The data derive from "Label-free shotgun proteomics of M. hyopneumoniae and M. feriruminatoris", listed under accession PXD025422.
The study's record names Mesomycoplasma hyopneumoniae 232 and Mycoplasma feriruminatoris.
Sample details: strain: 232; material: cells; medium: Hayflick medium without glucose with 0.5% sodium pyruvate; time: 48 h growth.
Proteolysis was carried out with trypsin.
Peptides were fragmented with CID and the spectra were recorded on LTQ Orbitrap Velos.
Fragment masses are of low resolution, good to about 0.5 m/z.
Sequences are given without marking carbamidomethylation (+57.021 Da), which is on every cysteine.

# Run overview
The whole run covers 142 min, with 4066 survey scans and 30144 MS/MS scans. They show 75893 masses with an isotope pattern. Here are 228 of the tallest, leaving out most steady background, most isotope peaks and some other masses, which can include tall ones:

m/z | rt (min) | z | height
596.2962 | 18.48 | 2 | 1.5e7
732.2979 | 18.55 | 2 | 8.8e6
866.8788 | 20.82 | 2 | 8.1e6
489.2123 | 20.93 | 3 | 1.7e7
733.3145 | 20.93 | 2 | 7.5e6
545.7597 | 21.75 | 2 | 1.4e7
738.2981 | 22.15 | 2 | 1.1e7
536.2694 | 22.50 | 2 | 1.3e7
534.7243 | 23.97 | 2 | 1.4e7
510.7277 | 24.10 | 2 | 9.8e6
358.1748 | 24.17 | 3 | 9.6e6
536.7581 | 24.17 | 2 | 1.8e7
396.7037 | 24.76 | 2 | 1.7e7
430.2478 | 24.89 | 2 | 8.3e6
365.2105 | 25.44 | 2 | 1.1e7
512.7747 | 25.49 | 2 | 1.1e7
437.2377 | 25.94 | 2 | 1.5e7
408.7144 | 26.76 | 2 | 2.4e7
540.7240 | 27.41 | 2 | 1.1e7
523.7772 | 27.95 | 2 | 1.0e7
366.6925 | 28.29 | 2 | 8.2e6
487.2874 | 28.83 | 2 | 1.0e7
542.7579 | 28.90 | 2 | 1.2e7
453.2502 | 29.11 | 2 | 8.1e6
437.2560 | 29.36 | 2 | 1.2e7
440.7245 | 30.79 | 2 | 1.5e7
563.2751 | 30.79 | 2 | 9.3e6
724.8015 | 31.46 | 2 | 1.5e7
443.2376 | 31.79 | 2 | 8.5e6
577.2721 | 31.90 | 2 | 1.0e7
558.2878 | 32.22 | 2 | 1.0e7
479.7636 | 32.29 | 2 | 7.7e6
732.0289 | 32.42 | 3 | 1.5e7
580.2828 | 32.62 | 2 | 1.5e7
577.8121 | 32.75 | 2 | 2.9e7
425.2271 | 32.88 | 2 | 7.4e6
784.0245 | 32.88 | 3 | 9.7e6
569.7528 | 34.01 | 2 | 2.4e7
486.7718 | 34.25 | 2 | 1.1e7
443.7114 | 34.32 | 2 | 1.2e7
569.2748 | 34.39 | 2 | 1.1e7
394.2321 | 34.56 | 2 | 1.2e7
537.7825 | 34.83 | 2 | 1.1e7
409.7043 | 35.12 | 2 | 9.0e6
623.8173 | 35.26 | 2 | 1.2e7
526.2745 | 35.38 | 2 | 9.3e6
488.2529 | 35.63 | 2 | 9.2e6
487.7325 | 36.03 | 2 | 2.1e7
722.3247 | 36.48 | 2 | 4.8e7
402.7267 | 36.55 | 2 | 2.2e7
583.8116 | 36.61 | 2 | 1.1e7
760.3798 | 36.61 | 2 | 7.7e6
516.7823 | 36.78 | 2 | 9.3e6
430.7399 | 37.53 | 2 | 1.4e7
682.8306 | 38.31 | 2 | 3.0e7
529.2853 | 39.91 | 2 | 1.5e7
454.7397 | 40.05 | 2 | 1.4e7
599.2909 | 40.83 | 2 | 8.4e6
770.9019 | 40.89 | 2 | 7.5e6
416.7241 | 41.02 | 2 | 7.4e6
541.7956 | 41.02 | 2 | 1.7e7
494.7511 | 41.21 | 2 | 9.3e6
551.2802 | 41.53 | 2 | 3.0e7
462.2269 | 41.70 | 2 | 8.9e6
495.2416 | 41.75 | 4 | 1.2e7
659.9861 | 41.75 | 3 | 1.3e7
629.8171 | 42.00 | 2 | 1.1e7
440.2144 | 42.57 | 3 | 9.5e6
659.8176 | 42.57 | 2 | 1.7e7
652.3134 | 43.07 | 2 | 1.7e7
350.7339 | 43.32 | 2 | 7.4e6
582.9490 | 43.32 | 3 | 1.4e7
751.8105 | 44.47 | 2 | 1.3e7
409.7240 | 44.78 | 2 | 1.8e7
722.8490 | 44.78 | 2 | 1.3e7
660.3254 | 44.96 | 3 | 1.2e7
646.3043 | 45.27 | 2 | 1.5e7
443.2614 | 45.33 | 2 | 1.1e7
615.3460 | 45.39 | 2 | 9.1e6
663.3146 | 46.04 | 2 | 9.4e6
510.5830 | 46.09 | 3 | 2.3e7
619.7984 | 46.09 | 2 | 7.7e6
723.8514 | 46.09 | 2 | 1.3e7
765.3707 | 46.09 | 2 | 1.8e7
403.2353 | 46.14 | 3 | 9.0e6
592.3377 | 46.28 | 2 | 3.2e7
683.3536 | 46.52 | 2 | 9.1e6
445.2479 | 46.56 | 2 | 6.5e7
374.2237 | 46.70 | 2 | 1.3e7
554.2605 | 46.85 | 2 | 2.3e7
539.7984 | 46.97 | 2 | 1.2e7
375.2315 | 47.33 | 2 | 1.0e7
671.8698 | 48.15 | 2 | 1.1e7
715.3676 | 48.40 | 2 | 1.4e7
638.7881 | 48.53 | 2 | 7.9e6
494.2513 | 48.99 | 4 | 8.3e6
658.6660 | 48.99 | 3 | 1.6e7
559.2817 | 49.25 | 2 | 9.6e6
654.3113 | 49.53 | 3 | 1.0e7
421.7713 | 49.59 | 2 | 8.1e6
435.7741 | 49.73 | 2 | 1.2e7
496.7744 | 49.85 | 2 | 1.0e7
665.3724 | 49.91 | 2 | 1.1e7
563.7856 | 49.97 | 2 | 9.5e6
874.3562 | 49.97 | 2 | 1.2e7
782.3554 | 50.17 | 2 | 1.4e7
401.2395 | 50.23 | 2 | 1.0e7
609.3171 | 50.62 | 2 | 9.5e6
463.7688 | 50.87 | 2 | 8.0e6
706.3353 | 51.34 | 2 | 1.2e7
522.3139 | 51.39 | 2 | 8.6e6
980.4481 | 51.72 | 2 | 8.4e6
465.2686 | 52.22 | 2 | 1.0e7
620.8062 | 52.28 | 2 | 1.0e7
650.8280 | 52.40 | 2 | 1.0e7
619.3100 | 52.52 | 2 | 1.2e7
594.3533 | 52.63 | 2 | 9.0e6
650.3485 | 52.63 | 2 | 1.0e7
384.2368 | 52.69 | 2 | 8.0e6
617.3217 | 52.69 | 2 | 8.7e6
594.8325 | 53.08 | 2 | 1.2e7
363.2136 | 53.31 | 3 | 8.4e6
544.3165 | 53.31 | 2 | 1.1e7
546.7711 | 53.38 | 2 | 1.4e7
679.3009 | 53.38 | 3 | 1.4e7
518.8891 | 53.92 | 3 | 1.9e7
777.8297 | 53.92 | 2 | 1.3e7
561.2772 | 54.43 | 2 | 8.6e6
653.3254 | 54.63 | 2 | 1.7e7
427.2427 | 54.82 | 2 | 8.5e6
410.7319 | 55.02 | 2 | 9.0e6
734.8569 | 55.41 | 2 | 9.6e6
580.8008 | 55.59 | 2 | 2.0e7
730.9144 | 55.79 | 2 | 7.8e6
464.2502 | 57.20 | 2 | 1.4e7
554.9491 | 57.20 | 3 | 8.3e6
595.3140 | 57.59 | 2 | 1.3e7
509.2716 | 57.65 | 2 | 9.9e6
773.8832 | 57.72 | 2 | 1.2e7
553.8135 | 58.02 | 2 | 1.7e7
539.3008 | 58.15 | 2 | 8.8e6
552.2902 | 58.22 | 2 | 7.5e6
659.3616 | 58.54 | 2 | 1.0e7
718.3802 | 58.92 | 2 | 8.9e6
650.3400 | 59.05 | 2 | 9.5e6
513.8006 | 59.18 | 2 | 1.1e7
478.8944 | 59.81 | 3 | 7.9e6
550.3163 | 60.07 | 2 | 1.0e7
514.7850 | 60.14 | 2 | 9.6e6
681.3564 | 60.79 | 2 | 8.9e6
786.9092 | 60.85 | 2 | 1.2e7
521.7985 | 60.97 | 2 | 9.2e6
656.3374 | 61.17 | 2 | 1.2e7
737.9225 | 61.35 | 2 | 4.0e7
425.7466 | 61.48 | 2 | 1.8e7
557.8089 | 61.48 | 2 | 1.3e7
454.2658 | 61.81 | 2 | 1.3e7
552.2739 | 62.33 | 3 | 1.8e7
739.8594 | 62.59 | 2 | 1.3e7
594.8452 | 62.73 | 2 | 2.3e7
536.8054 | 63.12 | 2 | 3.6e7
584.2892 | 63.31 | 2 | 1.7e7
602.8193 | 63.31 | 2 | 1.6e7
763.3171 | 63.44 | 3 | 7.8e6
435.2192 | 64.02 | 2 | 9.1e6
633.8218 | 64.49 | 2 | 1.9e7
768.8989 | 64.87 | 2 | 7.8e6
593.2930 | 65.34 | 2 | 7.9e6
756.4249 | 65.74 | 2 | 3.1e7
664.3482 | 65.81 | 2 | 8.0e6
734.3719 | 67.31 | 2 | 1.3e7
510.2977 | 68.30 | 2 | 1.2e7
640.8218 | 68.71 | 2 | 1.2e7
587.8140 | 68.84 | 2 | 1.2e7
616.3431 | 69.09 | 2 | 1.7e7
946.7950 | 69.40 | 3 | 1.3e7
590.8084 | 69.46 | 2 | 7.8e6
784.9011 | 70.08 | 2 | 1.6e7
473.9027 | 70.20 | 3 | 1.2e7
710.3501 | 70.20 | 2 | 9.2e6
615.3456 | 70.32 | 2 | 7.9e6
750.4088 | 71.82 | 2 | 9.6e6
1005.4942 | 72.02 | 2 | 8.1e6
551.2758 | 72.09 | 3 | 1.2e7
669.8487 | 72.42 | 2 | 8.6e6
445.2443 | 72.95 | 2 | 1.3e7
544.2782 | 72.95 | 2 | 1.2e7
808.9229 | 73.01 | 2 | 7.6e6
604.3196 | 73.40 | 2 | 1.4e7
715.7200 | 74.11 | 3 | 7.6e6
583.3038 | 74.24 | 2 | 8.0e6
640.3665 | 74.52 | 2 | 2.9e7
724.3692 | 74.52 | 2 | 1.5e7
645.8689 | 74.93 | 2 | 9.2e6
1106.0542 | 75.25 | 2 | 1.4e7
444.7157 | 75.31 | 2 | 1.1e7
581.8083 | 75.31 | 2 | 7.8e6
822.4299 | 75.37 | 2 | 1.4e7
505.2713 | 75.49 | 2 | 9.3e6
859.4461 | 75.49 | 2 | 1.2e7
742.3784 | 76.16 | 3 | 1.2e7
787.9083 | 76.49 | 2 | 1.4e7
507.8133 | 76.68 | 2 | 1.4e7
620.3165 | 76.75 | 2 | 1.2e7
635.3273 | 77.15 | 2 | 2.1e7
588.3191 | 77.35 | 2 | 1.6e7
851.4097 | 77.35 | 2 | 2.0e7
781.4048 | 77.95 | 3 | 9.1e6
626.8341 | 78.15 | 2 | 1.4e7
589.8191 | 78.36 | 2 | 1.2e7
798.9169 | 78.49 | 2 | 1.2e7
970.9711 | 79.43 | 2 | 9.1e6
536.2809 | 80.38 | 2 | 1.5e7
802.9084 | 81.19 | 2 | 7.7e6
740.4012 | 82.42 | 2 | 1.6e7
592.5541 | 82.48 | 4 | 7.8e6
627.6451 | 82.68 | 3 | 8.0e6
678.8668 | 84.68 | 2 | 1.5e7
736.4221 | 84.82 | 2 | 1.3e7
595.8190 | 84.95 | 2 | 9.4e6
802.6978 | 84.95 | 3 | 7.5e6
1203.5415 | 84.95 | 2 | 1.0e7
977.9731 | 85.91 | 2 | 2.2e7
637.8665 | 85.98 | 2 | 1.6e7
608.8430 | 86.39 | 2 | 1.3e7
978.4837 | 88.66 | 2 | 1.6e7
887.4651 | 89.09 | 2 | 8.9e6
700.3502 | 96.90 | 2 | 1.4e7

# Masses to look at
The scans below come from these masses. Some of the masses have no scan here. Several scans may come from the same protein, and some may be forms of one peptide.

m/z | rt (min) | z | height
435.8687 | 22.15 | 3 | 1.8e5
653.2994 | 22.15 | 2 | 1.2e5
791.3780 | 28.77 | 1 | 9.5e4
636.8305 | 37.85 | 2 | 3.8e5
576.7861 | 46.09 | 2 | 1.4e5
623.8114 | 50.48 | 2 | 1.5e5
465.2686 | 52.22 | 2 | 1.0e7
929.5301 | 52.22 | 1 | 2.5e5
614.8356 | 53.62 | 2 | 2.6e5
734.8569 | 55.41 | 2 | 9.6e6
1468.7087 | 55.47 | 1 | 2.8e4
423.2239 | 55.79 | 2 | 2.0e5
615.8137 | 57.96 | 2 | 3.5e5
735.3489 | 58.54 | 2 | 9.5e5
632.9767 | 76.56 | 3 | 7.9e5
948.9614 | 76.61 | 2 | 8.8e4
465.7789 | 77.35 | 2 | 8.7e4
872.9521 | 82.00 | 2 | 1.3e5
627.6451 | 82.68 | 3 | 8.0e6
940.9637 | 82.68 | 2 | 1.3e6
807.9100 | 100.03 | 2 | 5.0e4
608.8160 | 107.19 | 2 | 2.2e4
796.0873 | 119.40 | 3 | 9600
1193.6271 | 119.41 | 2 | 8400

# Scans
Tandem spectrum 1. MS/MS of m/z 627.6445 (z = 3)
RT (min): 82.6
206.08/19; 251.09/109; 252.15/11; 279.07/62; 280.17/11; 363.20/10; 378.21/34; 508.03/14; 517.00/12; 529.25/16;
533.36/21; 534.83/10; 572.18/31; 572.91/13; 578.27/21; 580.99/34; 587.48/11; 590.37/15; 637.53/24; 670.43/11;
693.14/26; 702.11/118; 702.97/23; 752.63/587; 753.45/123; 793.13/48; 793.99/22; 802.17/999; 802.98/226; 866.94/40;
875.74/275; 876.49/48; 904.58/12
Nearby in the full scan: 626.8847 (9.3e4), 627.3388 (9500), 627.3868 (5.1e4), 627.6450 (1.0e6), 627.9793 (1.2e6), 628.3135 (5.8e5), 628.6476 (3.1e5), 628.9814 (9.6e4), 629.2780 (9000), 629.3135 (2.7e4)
Fragment matches: y5 (533.36) | y10++ (580.99) | y11++ (637.53) | y12++ (702.11) | y13++ (752.63) | y14++ (802.17) | y15++ (875.74) | b2 (279.07) | b3 (378.21) | y14-H2O++ (793.13) | a2 (251.09)
Possible sequences:
  MFVTELQQSFHGISEK | 99%
Source protein: Ascorbate-specific PTS system EIIC component (sgaT, Q600R6, Mesomycoplasma hyopneumoniae)

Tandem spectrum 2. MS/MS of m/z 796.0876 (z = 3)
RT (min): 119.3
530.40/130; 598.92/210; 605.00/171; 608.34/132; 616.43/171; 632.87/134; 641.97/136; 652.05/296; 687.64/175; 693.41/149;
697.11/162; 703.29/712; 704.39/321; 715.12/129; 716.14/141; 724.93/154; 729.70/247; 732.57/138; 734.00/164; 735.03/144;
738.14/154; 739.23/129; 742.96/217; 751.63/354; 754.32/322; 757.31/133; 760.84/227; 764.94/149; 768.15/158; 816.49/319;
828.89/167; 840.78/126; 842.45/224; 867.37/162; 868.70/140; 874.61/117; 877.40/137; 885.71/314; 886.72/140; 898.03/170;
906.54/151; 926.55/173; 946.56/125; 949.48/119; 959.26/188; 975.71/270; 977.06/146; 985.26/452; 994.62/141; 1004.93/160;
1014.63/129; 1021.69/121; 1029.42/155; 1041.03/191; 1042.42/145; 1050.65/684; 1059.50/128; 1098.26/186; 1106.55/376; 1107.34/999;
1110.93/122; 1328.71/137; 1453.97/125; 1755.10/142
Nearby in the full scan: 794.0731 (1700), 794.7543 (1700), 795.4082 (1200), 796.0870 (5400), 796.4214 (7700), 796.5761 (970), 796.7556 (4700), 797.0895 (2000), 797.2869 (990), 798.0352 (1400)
Fragment matches: y5 (616.43) | y6 (703.29) | y7 (816.49) | y9 (1059.50) | y9++ (530.40) | y12++ (687.64) | y13++ (751.63) | b15++ (842.45) | b20++ (1106.55) | b7-H2O (754.32) | b8-H2O (867.37) | b11-H2O++ (598.92) | b19-H2O++ (1041.03) | b16++ or b8 (885.71) | y6 13C (704.39)
Possible sequences:
  IIDEATEIQNSLNEISNTLIR | 90%
Source protein: DUF2130 domain-containing protein (mhp285, Q601B7, Mesomycoplasma hyopneumoniae)

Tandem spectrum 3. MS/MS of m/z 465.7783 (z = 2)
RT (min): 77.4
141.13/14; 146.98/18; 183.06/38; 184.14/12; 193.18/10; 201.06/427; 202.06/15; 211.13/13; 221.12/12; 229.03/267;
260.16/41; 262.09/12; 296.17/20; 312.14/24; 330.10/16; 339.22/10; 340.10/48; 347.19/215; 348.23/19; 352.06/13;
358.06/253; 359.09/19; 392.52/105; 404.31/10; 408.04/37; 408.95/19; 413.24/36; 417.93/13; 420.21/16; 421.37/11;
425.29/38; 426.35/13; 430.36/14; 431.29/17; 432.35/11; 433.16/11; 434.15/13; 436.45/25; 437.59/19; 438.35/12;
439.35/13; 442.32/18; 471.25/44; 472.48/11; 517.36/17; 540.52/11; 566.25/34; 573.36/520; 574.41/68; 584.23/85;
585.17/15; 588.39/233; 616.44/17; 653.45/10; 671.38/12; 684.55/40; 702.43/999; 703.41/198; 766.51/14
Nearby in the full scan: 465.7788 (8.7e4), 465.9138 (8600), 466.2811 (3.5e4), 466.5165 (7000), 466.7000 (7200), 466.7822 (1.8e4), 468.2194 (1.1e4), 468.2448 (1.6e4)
Fragment matches: y2 (260.16) | y3 (347.19) | y5 (573.36) | y6 (702.43) | b2 (229.03) | b3 (358.06) | b4 (471.25) | b5 (584.23) | b3-H2O (340.10) | b5-H2O (566.25) | a2 (201.06) | b3 13C (359.09) | y5 13C (574.41) | b5 13C (585.17) | y6 13C (703.41)
Possible sequences:
  DLEIISLK | 99%
Source protein: DUF2130 domain-containing protein (mhp285, Q601B7, Mesomycoplasma hyopneumoniae)

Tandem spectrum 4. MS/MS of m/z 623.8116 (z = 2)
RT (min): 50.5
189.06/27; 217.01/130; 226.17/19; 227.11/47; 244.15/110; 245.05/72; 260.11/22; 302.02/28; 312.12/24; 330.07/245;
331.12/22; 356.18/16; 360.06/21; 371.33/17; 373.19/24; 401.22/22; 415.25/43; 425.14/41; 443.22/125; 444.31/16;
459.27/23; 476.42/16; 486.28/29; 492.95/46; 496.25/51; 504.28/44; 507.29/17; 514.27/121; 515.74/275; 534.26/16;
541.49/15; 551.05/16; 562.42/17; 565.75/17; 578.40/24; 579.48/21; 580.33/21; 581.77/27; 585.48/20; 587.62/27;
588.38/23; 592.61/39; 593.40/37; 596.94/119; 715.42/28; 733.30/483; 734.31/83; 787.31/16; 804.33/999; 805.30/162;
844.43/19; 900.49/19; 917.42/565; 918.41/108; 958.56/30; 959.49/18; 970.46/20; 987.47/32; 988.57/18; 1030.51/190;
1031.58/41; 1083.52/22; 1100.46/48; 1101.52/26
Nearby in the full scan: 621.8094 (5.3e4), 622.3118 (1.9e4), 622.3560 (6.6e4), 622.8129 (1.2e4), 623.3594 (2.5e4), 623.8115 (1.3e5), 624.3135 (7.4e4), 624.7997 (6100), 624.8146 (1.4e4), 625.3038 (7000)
Fragment matches: y2 (260.11) | y4 (504.28) | y6 (733.30) | y7 (804.33) | y8 (917.42) | y8++ (459.27) | y9 (1030.51) | y9++ (515.74) | y10++ (580.33) | b2 (217.01) | b3 (330.07) | b4 (443.22) | b5 (514.27) | b9 (987.47) | b10 (1100.46) | b3-H2O (312.12) | b4-H2O (425.14) | b5-H2O (496.25) | b9-NH3 (970.46) | b10-NH3 (1083.52) | a2 (189.06) | a4 (415.25) | b4 13C (444.31) | y6 13C (734.31) | y7 13C (805.30) | y8 13C (918.41) | b9 13C (988.57) | y9 13C (1031.58) | b10 13C (1101.52)
Possible sequences:
  SEILANDDEIK | 99%
Source protein: DUF2130 domain-containing protein (mhp285, Q601B7, Mesomycoplasma hyopneumoniae)

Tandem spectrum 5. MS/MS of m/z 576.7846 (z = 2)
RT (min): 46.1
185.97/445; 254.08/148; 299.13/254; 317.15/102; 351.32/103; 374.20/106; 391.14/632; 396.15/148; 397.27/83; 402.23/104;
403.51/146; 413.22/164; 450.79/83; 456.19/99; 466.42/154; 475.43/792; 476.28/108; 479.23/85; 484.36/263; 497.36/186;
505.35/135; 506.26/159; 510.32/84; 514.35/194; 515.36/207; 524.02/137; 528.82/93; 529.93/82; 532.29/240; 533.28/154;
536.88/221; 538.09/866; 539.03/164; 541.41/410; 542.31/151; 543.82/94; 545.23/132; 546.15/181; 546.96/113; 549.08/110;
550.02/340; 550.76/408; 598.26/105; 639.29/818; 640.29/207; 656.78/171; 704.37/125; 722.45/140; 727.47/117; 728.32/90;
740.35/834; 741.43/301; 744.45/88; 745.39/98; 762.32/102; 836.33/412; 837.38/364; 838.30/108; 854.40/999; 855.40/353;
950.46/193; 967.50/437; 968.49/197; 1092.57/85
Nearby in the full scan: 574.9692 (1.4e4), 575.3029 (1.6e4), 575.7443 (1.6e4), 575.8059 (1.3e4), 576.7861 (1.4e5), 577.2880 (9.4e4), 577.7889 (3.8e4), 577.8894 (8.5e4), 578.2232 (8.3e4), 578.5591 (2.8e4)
Fragment matches: y3 (391.14) | y4 (538.09) | y5 (639.29) | y6 (740.35) | y7 (854.40) | y8 (967.50) | y8++ (484.36) | y9++ (541.41) | b2 (185.97) | b3 (299.13) | b4 (413.22) | b5 (514.35) | b7 (762.32) | y3-NH3 (374.20) | b4-NH3 (396.15) | b6-NH3 (598.26) | b7-NH3 (745.39) | y8-NH3 or a9 (950.46) | y4 13C (539.03) | y5 13C (640.29) | y6 13C (741.43) | y7 13C (855.40) | y8 13C (968.49)
Possible sequences:
  ANLNTTFSER | 99%
Source protein: DUF2130 domain-containing protein (mhp285, Q601B7, Mesomycoplasma hyopneumoniae)

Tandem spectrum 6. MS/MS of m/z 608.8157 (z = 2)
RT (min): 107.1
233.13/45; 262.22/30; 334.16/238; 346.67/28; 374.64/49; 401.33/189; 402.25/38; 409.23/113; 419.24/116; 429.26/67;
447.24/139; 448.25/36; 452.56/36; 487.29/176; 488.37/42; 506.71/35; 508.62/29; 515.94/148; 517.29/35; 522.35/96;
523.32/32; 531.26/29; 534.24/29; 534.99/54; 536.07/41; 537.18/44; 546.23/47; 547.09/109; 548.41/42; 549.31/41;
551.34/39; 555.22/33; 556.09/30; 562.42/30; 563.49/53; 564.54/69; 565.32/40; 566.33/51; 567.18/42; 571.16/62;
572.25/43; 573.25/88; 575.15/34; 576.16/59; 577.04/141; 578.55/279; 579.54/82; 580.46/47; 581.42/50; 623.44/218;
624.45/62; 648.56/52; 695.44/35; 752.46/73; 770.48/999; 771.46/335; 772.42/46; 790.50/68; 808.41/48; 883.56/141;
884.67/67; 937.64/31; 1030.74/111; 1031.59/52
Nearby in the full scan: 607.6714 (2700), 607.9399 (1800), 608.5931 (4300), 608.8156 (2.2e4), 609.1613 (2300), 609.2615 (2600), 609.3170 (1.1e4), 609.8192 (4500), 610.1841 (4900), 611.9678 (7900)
Fragment matches: y2 (262.22) | y3 (409.23) | y4 (522.35) | y5 (623.44) | y6 (770.48) | y7 (883.56) | y8 (1030.74) | y8++ (515.94) | y9++ (573.25) | b3 (334.16) | b4 (447.24) | b6 (695.44) | b7 (808.41) | y6-H2O (752.46) | b4-H2O (429.26) | b7-H2O (790.50) | a4 (419.24) | a5 (566.33) | b4 13C (448.25) | y4 13C (523.32) | y5 13C (624.45) | y6 13C (771.46) | y7 13C (884.67) | y8 13C (1031.59)
Possible sequences:
  ADFIFTIFDK | 99%
Source protein: DUF2130 domain-containing protein (mhp285, Q601B7, Mesomycoplasma hyopneumoniae)

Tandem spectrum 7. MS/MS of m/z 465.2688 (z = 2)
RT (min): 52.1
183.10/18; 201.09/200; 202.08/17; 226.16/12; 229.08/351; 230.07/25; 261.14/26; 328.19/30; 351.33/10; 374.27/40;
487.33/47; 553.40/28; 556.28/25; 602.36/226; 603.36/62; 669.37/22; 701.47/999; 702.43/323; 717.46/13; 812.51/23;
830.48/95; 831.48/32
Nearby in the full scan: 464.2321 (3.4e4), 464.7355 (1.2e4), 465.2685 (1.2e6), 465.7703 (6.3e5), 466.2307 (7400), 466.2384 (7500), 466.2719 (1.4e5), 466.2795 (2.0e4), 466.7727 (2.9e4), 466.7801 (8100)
Fragment matches: y2 (261.14) | y3 (374.27) | y4 (487.33) | y5 (602.36) | y6 (701.47) | y7 (830.48) | b2 (229.08) | b3 (328.19) | b5 (556.28) | b6 (669.37) | y7-H2O (812.51) | a2 (201.09) | y5 13C (603.36) | y6 13C (702.43) | y7 13C (831.48)
Possible sequences:
  VEVDLINK | 99%
Source protein: Ascorbate-specific PTS system EIIC component (sgaT, Q600R6, Mesomycoplasma hyopneumoniae)

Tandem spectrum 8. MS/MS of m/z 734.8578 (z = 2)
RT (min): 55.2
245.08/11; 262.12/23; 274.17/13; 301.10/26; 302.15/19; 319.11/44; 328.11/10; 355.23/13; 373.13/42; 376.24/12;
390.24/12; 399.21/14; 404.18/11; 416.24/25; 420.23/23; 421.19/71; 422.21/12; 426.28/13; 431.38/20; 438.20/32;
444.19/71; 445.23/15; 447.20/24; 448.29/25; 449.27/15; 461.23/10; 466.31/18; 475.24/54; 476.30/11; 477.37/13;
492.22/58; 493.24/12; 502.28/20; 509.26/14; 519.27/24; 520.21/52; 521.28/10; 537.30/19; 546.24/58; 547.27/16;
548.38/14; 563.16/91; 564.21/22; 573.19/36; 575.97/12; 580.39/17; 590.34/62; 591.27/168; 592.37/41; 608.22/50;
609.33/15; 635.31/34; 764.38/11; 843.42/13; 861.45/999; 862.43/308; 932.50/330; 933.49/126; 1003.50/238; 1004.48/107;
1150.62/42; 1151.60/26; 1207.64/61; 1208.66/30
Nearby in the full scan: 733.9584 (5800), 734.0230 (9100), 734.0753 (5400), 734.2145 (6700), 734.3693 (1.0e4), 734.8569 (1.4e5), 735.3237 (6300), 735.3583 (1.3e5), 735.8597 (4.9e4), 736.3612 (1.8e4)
Fragment matches: y4 (376.24) | y7 (635.31) | y9 (861.45) | y10 (932.50) | y11 (1003.50) | y12 (1150.62) | y13 (1207.64) | b2 (262.12) | b3 (319.11) | b6 (608.22) | b3-H2O (301.10) | b4-H2O (448.29) | b5-H2O (519.27) | b5-NH3 (520.21) | b6-H2O (590.34) | b6-NH3 (591.27) | a4 (438.20) | b5-NH3 13C (521.28) | b6-NH3 13C (592.37) | b6 13C (609.33) | y9 13C (862.43) | y10 13C (933.49) | y11 13C (1004.48) | y12 13C (1151.60) | y13 13C (1208.66)
Possible sequences:
  FNGFAAPESATSAAK | 98%
Source protein: Ascorbate-specific PTS system EIIC component (sgaT, Q600R6, Mesomycoplasma hyopneumoniae)

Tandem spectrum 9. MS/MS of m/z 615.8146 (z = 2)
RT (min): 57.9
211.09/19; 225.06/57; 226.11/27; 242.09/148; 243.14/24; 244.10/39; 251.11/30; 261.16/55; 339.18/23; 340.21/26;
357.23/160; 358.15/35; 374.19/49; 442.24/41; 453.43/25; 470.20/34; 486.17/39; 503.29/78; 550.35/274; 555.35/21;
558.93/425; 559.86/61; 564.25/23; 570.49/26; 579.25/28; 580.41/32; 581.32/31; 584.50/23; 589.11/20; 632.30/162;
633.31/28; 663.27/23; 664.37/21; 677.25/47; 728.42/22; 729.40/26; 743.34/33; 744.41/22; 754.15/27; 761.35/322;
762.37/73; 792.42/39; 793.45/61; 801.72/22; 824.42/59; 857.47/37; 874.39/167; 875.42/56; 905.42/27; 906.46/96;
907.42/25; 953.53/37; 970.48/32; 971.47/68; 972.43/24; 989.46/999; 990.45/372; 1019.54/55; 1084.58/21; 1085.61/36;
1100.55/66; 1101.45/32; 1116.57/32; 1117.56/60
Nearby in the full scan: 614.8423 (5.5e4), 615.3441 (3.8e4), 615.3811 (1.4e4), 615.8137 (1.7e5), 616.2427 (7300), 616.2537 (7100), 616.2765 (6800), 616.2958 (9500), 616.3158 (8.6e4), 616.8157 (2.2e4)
Fragment matches: y2 (261.16) | y3 (374.19) | y4 (503.29) | y5 (632.30) | y6 (761.35) | y7 (874.39) | y8 (989.46) | y9 (1117.56) | b2 (242.09) | b4 (470.20) | b6 (728.42) | b8 (970.48) | b9 (1084.58) | y2-NH3 (244.10) | y6-H2O (743.34) | y8-H2O (971.47) | y9-NH3 (1100.55) | y9-H2O++ (550.35) | b2-NH3 (225.06) | b3-H2O (339.18) | b3-NH3 (340.21) | a4 (442.24) | b3 or y3-NH3 (357.23) | y5 13C (633.31) | y6 13C (762.37) | y7 13C (875.42) | y8 13C (990.45) | y9-NH3 13C (1101.45)
Possible sequences:
  IQDLEEELNK | 99%
Source protein: DUF2130 domain-containing protein (mhp285, Q601B7, Mesomycoplasma hyopneumoniae)

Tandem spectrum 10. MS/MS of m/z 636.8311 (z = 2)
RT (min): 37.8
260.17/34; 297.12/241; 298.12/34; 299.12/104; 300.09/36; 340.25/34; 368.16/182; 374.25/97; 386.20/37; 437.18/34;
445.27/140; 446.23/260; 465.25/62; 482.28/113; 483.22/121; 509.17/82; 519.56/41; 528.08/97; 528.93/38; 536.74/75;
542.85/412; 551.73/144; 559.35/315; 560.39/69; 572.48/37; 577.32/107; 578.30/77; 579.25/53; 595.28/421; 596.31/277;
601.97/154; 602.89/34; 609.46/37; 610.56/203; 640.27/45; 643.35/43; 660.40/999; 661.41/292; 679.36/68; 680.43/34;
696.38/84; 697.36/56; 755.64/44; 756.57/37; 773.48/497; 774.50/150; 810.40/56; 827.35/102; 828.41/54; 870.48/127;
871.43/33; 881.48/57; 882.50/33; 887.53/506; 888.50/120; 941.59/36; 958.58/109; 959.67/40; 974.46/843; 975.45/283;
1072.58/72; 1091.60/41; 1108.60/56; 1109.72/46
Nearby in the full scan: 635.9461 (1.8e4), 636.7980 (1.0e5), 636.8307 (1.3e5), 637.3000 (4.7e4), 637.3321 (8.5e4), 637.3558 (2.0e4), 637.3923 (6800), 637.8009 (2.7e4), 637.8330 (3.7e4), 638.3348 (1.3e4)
Fragment matches: y2 (260.17) | y3 (374.25) | y4 (445.27) | y5 (559.35) | y6 (660.40) | y7 (773.48) | y8 (887.53) | y9 (958.58) | y10 (1072.58) | y11++ (572.48) | b4 (386.20) | b8 (828.41) | y6-NH3 (643.35) | y8-NH3 (870.48) | y9-NH3 (941.59) | b3-H2O (297.12) | b4-H2O (368.16) | b5-H2O (482.28) | b5-NH3 (483.22) | b6-H2O (595.28) | b7-H2O (696.38) | b8-H2O (810.40) | b9-H2O (881.48) | b11-H2O (1108.60) | y5 13C (560.39) | y6 13C (661.41) | y7 13C (774.50) | y8 13C (888.50) | y9 13C (959.67) | b11-H2O 13C (1109.72)
Possible sequences:
  EANANLTNANLK | 99%
Source protein: DUF2130 domain-containing protein (mhp285, Q601B7, Mesomycoplasma hyopneumoniae)

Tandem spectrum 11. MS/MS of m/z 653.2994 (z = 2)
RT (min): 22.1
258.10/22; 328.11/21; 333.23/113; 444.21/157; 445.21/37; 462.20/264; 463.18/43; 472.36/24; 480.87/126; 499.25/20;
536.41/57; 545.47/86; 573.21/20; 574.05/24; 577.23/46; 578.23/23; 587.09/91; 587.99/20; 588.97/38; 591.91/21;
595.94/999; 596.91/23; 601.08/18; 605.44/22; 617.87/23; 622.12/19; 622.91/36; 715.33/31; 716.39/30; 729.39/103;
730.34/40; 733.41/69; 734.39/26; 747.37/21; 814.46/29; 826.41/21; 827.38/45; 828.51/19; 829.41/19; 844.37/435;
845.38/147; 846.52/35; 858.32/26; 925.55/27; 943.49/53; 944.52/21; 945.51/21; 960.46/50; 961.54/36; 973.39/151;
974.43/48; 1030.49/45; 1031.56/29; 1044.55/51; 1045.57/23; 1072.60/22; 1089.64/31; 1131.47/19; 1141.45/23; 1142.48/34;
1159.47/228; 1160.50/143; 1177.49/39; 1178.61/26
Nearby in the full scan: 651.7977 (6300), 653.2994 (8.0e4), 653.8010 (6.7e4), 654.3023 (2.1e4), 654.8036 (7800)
Fragment matches: y3 (333.23) | y4 (462.20) | y5 (577.23) | y6 (733.41) | y8 (960.46) | y8++ (480.87) | y9 (1089.64) | y9++ (545.47) | y10++ (595.94) | b5 (573.21) | b6 (729.39) | b7 (844.37) | b8 (973.39) | b9 (1030.49) | b10 (1159.47) | y2-H2O (258.10) | y4-H2O (444.21) | y6-H2O (715.33) | y7-NH3 (829.41) | y8-NH3 (943.49) | b3-H2O (328.11) | b7-H2O (826.41) | b7-NH3 (827.38) | b10-H2O (1141.45) | b10-NH3 (1142.48) | y4 13C (463.18) | y5 13C (578.23) | b6 13C (730.34) | y6 13C (734.39) | b7 13C (845.38) | y8-NH3 13C (944.52) | y8 13C (961.54) | b8 13C (974.43) | b9 13C (1031.56) | b10 13C (1160.50)
Possible sequences:
  DTENLRDEGEK | 99%
Source protein: DUF2130 domain-containing protein (mhp285, Q601B7, Mesomycoplasma hyopneumoniae)

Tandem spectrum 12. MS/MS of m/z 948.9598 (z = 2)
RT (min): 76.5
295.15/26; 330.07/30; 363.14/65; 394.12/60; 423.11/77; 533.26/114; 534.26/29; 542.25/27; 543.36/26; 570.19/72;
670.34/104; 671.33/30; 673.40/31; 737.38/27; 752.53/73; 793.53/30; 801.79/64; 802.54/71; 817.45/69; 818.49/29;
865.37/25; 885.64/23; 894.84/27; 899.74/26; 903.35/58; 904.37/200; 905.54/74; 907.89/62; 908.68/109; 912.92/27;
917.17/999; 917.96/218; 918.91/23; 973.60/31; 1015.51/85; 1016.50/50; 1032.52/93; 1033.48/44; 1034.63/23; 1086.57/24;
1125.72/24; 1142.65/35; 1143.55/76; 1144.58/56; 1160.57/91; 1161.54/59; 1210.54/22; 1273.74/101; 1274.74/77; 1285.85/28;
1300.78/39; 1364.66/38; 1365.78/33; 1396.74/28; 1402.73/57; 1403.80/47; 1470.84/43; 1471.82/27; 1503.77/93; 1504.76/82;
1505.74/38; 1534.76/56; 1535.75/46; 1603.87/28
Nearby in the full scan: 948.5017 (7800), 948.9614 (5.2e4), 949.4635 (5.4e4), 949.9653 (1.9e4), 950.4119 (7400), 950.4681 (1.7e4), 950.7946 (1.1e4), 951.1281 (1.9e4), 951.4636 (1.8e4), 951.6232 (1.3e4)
Compared with scan 1, this peptide measures about 15.99 Da heavier. The peaks in common include scan 1's y5 and y13++. Moved by the same mass: that scan's b2 to 295.15, b3 to 394.12.
Fragment matches: y3 (363.14) | y5 (533.26) | y6 (670.34) | y7 (817.45) | y8 (904.37) | y9 (1032.52) | y10 (1160.57) | y11 (1273.74) | y12 (1402.73) | y13 (1503.77) | y13++ (752.53) | b2 (295.15) | b3 (394.12) | b6 (737.38) | b7 (865.37) | b11 (1364.66) | b13 (1534.76) | y9-NH3 (1015.51) | y10-H2O (1142.65) | y10-NH3 (1143.55) | b10-NH3 (1210.54) | b14-H2O (1603.87) | y5 13C (534.26) | y6 13C (671.33) | y7 13C (818.49) | y8 13C (905.54) | y9-NH3 13C (1016.50) | y9 13C (1033.48) | y10-NH3 13C (1144.58) | y10 13C (1161.54) | y11 13C (1274.74) | b11 13C (1365.78) | y12 13C (1403.80) | y13 13C (1504.76) | b13 13C (1535.75)
Possible sequences:
  M[Oxidation]FVTELQQSFHGISEK | 99%
Source protein: Ascorbate-specific PTS system EIIC component (sgaT, Q600R6, Mesomycoplasma hyopneumoniae)

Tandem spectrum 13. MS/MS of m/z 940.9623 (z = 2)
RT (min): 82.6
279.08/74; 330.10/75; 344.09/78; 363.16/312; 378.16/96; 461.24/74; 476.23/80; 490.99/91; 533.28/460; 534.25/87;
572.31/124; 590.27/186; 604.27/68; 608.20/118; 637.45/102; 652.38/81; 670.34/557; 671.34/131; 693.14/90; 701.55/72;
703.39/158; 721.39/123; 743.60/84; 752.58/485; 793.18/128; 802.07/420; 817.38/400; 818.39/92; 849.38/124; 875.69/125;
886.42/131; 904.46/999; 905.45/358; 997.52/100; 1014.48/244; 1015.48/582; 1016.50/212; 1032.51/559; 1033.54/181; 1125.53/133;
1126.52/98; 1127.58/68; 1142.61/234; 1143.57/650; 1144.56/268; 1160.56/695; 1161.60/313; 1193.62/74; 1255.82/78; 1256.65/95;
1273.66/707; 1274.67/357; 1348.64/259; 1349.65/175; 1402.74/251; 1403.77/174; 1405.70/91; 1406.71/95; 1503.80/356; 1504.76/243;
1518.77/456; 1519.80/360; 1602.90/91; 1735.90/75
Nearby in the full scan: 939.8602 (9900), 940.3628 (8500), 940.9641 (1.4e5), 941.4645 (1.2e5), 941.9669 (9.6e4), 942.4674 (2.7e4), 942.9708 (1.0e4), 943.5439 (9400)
The same neutral mass as scan 1, in a different charge state and at about the same time. The peaks in common include that scan's b2, b3, y5, y11++, y13++, y14++ and y15++.
Fragment matches: y3 (363.16) | y4 (476.23) | y5 (533.28) | y6 (670.34) | y7 (817.38) | y8 (904.46) | y9 (1032.51) | y10 (1160.56) | y11 (1273.66) | y11++ (637.45) | y12 (1402.74) | y13 (1503.80) | y13++ (752.58) | y14 (1602.90) | y14++ (802.07) | y15++ (875.69) | b2 (279.08) | b3 (378.16) | b5 (608.20) | b6 (721.39) | b7 (849.38) | b11 (1348.64) | b12 (1405.70) | b13 (1518.77) | y6-H2O (652.38) | y8-H2O (886.42) | y9-H2O (1014.48) | y9-NH3 (1015.48) | y10-H2O (1142.61) | y10-NH3 (1143.57) | y11-H2O (1255.82) | y11-NH3 (1256.65) | y13-H2O++ (743.60) | b4-H2O (461.24) | b5-H2O (590.27) | b6-H2O (703.39) | b10-H2O (1193.62) | y5 13C (534.25) | y6 13C (671.34) | y7 13C (818.39) | y8 13C (905.45) | y9-NH3 13C (1016.50) | y9 13C (1033.54) | y10-NH3 13C (1144.56) | y10 13C (1161.60) | y11 13C (1274.67) | b11 13C (1349.65) | y12 13C (1403.77) | b12 13C (1406.71) | y13 13C (1504.76) | b13 13C (1519.80)
Possible sequences:
  MFVTELQQSFHGISEK | 99%
Source protein: Ascorbate-specific PTS system EIIC component (sgaT, Q600R6, Mesomycoplasma hyopneumoniae)

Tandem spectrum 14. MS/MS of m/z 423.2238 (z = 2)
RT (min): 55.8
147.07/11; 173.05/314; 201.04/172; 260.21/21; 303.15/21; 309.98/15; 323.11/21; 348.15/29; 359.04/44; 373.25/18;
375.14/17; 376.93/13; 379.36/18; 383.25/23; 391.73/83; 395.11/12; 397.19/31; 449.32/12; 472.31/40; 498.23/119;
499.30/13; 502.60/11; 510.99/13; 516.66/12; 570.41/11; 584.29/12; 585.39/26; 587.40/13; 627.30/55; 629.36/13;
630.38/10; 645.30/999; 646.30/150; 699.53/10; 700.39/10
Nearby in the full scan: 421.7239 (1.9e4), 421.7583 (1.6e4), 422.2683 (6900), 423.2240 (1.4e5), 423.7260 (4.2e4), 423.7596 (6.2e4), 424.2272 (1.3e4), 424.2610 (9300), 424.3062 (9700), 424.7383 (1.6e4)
Fragment matches: y3 (397.19) | y4 (498.23) | y5 (645.30) | y5++ (323.11) | b2 (201.04) | b3 (348.15) | y5-H2O (627.30) | a2 (173.05) | y4 13C (499.30) | y5 13C (646.30)
Possible sequences:
  SLFTSYK | 99%
Source protein: Ascorbate-specific PTS system EIIC component (sgaT, Q600R6, Mesomycoplasma hyopneumoniae)

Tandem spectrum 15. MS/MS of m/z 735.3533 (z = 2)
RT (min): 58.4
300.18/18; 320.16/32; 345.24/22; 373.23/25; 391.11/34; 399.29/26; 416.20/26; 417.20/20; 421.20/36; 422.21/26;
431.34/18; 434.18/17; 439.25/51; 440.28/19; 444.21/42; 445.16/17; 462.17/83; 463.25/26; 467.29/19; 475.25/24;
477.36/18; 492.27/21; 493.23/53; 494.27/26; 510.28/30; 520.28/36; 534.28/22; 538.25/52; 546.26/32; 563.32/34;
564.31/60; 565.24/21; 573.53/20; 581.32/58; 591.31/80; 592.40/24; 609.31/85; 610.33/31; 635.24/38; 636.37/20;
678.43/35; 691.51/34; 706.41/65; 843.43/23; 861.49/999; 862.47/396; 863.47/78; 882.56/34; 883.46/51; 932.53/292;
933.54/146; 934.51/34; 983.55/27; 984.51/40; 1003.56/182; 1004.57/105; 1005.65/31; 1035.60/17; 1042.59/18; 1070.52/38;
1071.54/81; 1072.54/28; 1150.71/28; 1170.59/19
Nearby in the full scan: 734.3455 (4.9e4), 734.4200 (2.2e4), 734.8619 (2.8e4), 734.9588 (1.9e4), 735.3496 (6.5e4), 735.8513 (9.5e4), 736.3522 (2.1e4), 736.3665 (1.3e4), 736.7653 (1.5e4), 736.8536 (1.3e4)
Compared with scan 8, the neutral mass is about 0.99 Da heavier. Recurring here: scan 8's y9, y10, y11 and y12.
Fragment matches: y5 (477.36) | y9 (861.49) | y10 (932.53) | y11 (1003.56) | y12 (1150.71) | b3 (320.16) | b5 (538.25) | b6 (609.31) | b7 (706.41) | y9-H2O (843.43) | b5-H2O (520.28) | b6-H2O (591.31) | a4 (439.25) | a5 (510.28) | a6 (581.32) | b6 13C (610.33) | y9 13C (862.47) | y10 13C (933.54) | y11 13C (1004.57)
Possible sequences:
  FN[Deamidated]GFAAPESATSAAK | 95%
Source protein: Ascorbate-specific PTS system EIIC component (sgaT, Q600R6, Mesomycoplasma hyopneumoniae)

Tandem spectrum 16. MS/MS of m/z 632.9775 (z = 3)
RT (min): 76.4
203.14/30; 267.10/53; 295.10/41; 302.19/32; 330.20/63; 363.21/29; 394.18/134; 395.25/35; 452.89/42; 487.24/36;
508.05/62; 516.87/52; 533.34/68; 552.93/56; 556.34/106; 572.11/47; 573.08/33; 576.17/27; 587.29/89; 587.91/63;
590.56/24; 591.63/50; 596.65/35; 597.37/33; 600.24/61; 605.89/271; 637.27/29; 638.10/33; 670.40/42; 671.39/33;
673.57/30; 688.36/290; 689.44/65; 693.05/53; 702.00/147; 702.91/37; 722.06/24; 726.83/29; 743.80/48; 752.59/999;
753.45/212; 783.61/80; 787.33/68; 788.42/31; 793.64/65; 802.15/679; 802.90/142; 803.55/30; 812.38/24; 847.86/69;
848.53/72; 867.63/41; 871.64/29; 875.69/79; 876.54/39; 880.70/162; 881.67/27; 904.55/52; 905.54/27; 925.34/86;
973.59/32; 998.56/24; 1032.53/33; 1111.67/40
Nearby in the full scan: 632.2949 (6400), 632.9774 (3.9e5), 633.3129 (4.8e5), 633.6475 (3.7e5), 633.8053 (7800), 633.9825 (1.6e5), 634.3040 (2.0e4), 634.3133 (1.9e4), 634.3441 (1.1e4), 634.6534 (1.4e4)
The same neutral mass as scan 12, at another charge and at about the same time. Shared peaks include scan 12's b2, b3, y3, y5, y6, y8, y9 and y13++.
Fragment matches: y3 (363.21) | y5 (533.34) | y6 (670.40) | y8 (904.55) | y8++ (452.89) | y9 (1032.53) | y9++ (516.87) | y12++ (702.00) | y13++ (752.59) | y14++ (802.15) | b2 (295.10) | b3 (394.18) | b3 13C (395.25) | y8 13C (905.54)
Possible sequences:
  M[Oxidation]FVTELQQSFHGISEK | 99%
Source protein: Ascorbate-specific PTS system EIIC component (sgaT, Q600R6, Mesomycoplasma hyopneumoniae)

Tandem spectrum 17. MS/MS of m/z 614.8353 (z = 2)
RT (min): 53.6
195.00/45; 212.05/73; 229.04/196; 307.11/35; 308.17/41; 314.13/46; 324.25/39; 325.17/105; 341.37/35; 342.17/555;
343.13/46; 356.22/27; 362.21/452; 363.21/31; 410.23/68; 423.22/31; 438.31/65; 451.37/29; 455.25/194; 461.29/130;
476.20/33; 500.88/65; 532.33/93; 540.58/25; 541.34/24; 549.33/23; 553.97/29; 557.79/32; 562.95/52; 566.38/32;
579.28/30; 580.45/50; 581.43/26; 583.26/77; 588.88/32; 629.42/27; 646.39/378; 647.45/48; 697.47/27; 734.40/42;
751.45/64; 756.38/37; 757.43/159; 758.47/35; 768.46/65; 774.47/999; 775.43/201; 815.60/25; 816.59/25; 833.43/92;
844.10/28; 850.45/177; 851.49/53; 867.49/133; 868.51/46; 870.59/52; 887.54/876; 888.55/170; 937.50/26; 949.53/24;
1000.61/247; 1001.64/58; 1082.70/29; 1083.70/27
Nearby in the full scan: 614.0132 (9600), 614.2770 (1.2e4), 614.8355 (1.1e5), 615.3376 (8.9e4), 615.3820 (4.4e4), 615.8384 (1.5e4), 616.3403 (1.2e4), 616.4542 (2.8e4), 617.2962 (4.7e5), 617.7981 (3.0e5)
Fragment matches: y3 (362.21) | y4 (461.29) | y5 (532.33) | y6 (646.39) | y7 (774.47) | y8 (887.54) | y9 (1000.61) | y9++ (500.88) | y10++ (557.79) | b2 (229.04) | b3 (342.17) | b4 (455.25) | b5 (583.26) | b6 (697.47) | b7 (768.46) | b8 (867.49) | b10 (1082.70) | y6-NH3 (629.42) | y7-H2O (756.38) | y7-NH3 (757.43) | b2-NH3 (212.05) | b3-H2O (324.25) | b3-NH3 (325.17) | b4-NH3 (438.31) | b5-NH3 (566.38) | b7-NH3 (751.45) | b8-NH3 (850.45) | b9-NH3 (937.50) | a3 (314.13) | y3 13C (363.21) | y6 13C (647.45) | y7-NH3 13C (758.47) | y7 13C (775.43) | b8-NH3 13C (851.49) | b8 13C (868.51) | y8 13C (888.55) | y9 13C (1001.64)
Possible sequences:
  NNLIQNAVSQK | 99%
Source protein: DUF2130 domain-containing protein (mhp285, Q601B7, Mesomycoplasma hyopneumoniae)

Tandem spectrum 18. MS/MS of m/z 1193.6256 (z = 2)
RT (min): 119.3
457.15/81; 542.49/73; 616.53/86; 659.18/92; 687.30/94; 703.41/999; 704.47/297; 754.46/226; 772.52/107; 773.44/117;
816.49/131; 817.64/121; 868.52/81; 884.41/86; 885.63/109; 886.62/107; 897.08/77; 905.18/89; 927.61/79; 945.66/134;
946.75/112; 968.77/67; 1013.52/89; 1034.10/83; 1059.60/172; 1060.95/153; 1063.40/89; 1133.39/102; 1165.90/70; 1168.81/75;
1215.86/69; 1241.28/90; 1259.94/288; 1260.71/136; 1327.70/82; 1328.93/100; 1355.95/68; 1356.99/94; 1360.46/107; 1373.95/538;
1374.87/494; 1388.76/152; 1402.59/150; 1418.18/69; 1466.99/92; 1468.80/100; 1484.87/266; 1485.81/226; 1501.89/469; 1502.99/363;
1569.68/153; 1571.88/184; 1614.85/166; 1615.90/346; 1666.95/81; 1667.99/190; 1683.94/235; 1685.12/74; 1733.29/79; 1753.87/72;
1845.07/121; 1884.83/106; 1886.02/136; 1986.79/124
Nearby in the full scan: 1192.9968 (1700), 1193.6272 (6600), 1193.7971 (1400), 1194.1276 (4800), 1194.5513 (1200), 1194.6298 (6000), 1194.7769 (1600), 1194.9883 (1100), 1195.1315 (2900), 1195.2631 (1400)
The same neutral mass as scan 2, in a different charge state and at about the same time. The peaks in common include scan 2's y5, y6, y7 and y9.
Fragment matches: y5 (616.53) | y6 (703.41) | y7 (816.49) | y8 (945.66) | y9 (1059.60) | y11 (1259.94) | y12 (1373.95) | y13 (1501.89) | y14 (1614.85) | y16 (1845.07) | b5 (542.49) | b7 (772.52) | b8 (885.63) | b9 (1013.52) | b12 (1327.70) | b15 (1683.94) | b17 (1884.83) | y8-H2O (927.61) | y12-H2O (1355.95) | y13-NH3 (1484.87) | b7-H2O (754.46) | b15-NH3 (1666.95) | b16-NH3 (1753.87) | y6 13C (704.47) | y12 13C (1374.87) | y13-NH3 13C (1485.81) | y13 13C (1502.99) | b15 13C (1685.12) | b17 13C (1886.02)
Possible sequences:
  IIDEATEIQNSLNEISNTLIR | 99%
Source protein: DUF2130 domain-containing protein (mhp285, Q601B7, Mesomycoplasma hyopneumoniae)

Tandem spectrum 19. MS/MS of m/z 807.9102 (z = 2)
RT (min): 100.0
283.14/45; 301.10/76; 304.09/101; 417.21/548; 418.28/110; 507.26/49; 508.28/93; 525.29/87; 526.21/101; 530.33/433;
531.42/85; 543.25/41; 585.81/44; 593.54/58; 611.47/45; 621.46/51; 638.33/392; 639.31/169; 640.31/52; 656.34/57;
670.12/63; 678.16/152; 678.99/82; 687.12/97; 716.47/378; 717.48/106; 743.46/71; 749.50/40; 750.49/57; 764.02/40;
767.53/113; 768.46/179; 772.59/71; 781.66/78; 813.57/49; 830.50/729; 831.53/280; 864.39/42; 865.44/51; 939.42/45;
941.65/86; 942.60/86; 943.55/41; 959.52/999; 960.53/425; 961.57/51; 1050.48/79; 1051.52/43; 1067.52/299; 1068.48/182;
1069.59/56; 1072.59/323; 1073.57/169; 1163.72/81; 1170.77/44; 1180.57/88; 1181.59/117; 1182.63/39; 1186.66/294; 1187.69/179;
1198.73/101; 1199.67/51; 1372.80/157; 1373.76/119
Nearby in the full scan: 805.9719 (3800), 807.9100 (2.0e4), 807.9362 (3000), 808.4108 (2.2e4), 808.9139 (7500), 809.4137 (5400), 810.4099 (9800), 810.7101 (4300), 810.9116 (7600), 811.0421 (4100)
Fragment matches: y2 (304.09) | y3 (417.21) | y4 (530.33) | y5 (716.47) | y6 (830.50) | y7 (959.52) | y8 (1072.59) | y9 (1186.66) | y11 (1372.80) | y11++ (687.12) | y12++ (743.46) | b5 (543.25) | b6 (656.34) | b10 (1198.73) | y6-NH3 (813.57) | b3-NH3 (283.14) | b5-H2O (525.29) | b5-NH3 (526.21) | b6-H2O (638.33) | b7-NH3 (768.46) | b9-H2O (1067.52) | b10-H2O (1180.57) | b10-NH3 (1181.59) | y3 13C (418.28) | y4 13C (531.42) | y5 13C (717.48) | y6 13C (831.53) | y7 13C (960.53) | y8 13C (1073.57) | b10-NH3 13C (1182.63) | y9 13C (1187.69) | b10 13C (1199.67) | y11 13C (1373.76)
Possible sequences:
  EIGENLENWILER | 99%
Source protein: DUF2130 domain-containing protein (mhp285, Q601B7, Mesomycoplasma hyopneumoniae)

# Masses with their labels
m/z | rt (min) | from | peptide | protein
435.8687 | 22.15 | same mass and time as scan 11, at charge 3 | DTENLRDEGEK | mhp285
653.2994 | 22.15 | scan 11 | DTENLRDEGEK | mhp285
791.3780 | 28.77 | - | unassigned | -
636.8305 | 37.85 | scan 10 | EANANLTNANLK | mhp285
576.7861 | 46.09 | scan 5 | ANLNTTFSER | mhp285
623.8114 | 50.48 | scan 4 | SEILANDDEIK | mhp285
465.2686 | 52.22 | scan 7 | VEVDLINK | sgaT
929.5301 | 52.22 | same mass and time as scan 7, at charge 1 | VEVDLINK | sgaT
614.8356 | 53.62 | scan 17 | NNLIQNAVSQK | mhp285
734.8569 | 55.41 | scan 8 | FNGFAAPESATSAAK | sgaT
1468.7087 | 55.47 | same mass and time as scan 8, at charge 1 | FNGFAAPESATSAAK | sgaT
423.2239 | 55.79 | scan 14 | SLFTSYK | sgaT
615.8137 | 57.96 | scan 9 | IQDLEEELNK | mhp285
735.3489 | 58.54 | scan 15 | FN[Deamidated]GFAAPESATSAAK | sgaT
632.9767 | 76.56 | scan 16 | M[Oxidation]FVTELQQSFHGISEK | sgaT
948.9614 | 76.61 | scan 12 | M[Oxidation]FVTELQQSFHGISEK | sgaT
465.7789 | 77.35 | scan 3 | DLEIISLK | mhp285
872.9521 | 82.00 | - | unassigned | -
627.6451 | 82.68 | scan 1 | MFVTELQQSFHGISEK | sgaT
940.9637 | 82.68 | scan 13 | MFVTELQQSFHGISEK | sgaT
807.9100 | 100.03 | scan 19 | EIGENLENWILER | mhp285
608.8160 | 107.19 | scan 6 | ADFIFTIFDK | mhp285
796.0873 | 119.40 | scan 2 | IIDEATEIQNSLNEISNTLIR | mhp285
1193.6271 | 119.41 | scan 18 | IIDEATEIQNSLNEISNTLIR | mhp285

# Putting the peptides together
- Scans 1, 7, 8, 12, 13, 14, 15 and 16: 4 peptides of Ascorbate-specific PTS system EIIC component (sgaT, Q600R6, Mesomycoplasma hyopneumoniae). These scans cover residues 260-266, 326-340, 383-398 and 580-587 of its 589 residues.
- Scans 2, 3, 4, 5, 6, 9, 10, 11, 17, 18 and 19: 10 peptides of DUF2130 domain-containing protein (mhp285, Q601B7, Mesomycoplasma hyopneumoniae). These scans cover residues 98-107, 112-119, 134-144, 155-166, 201-211, 253-262, 272-284, 306-316, 321-330 and 468-488 of its 520 residues.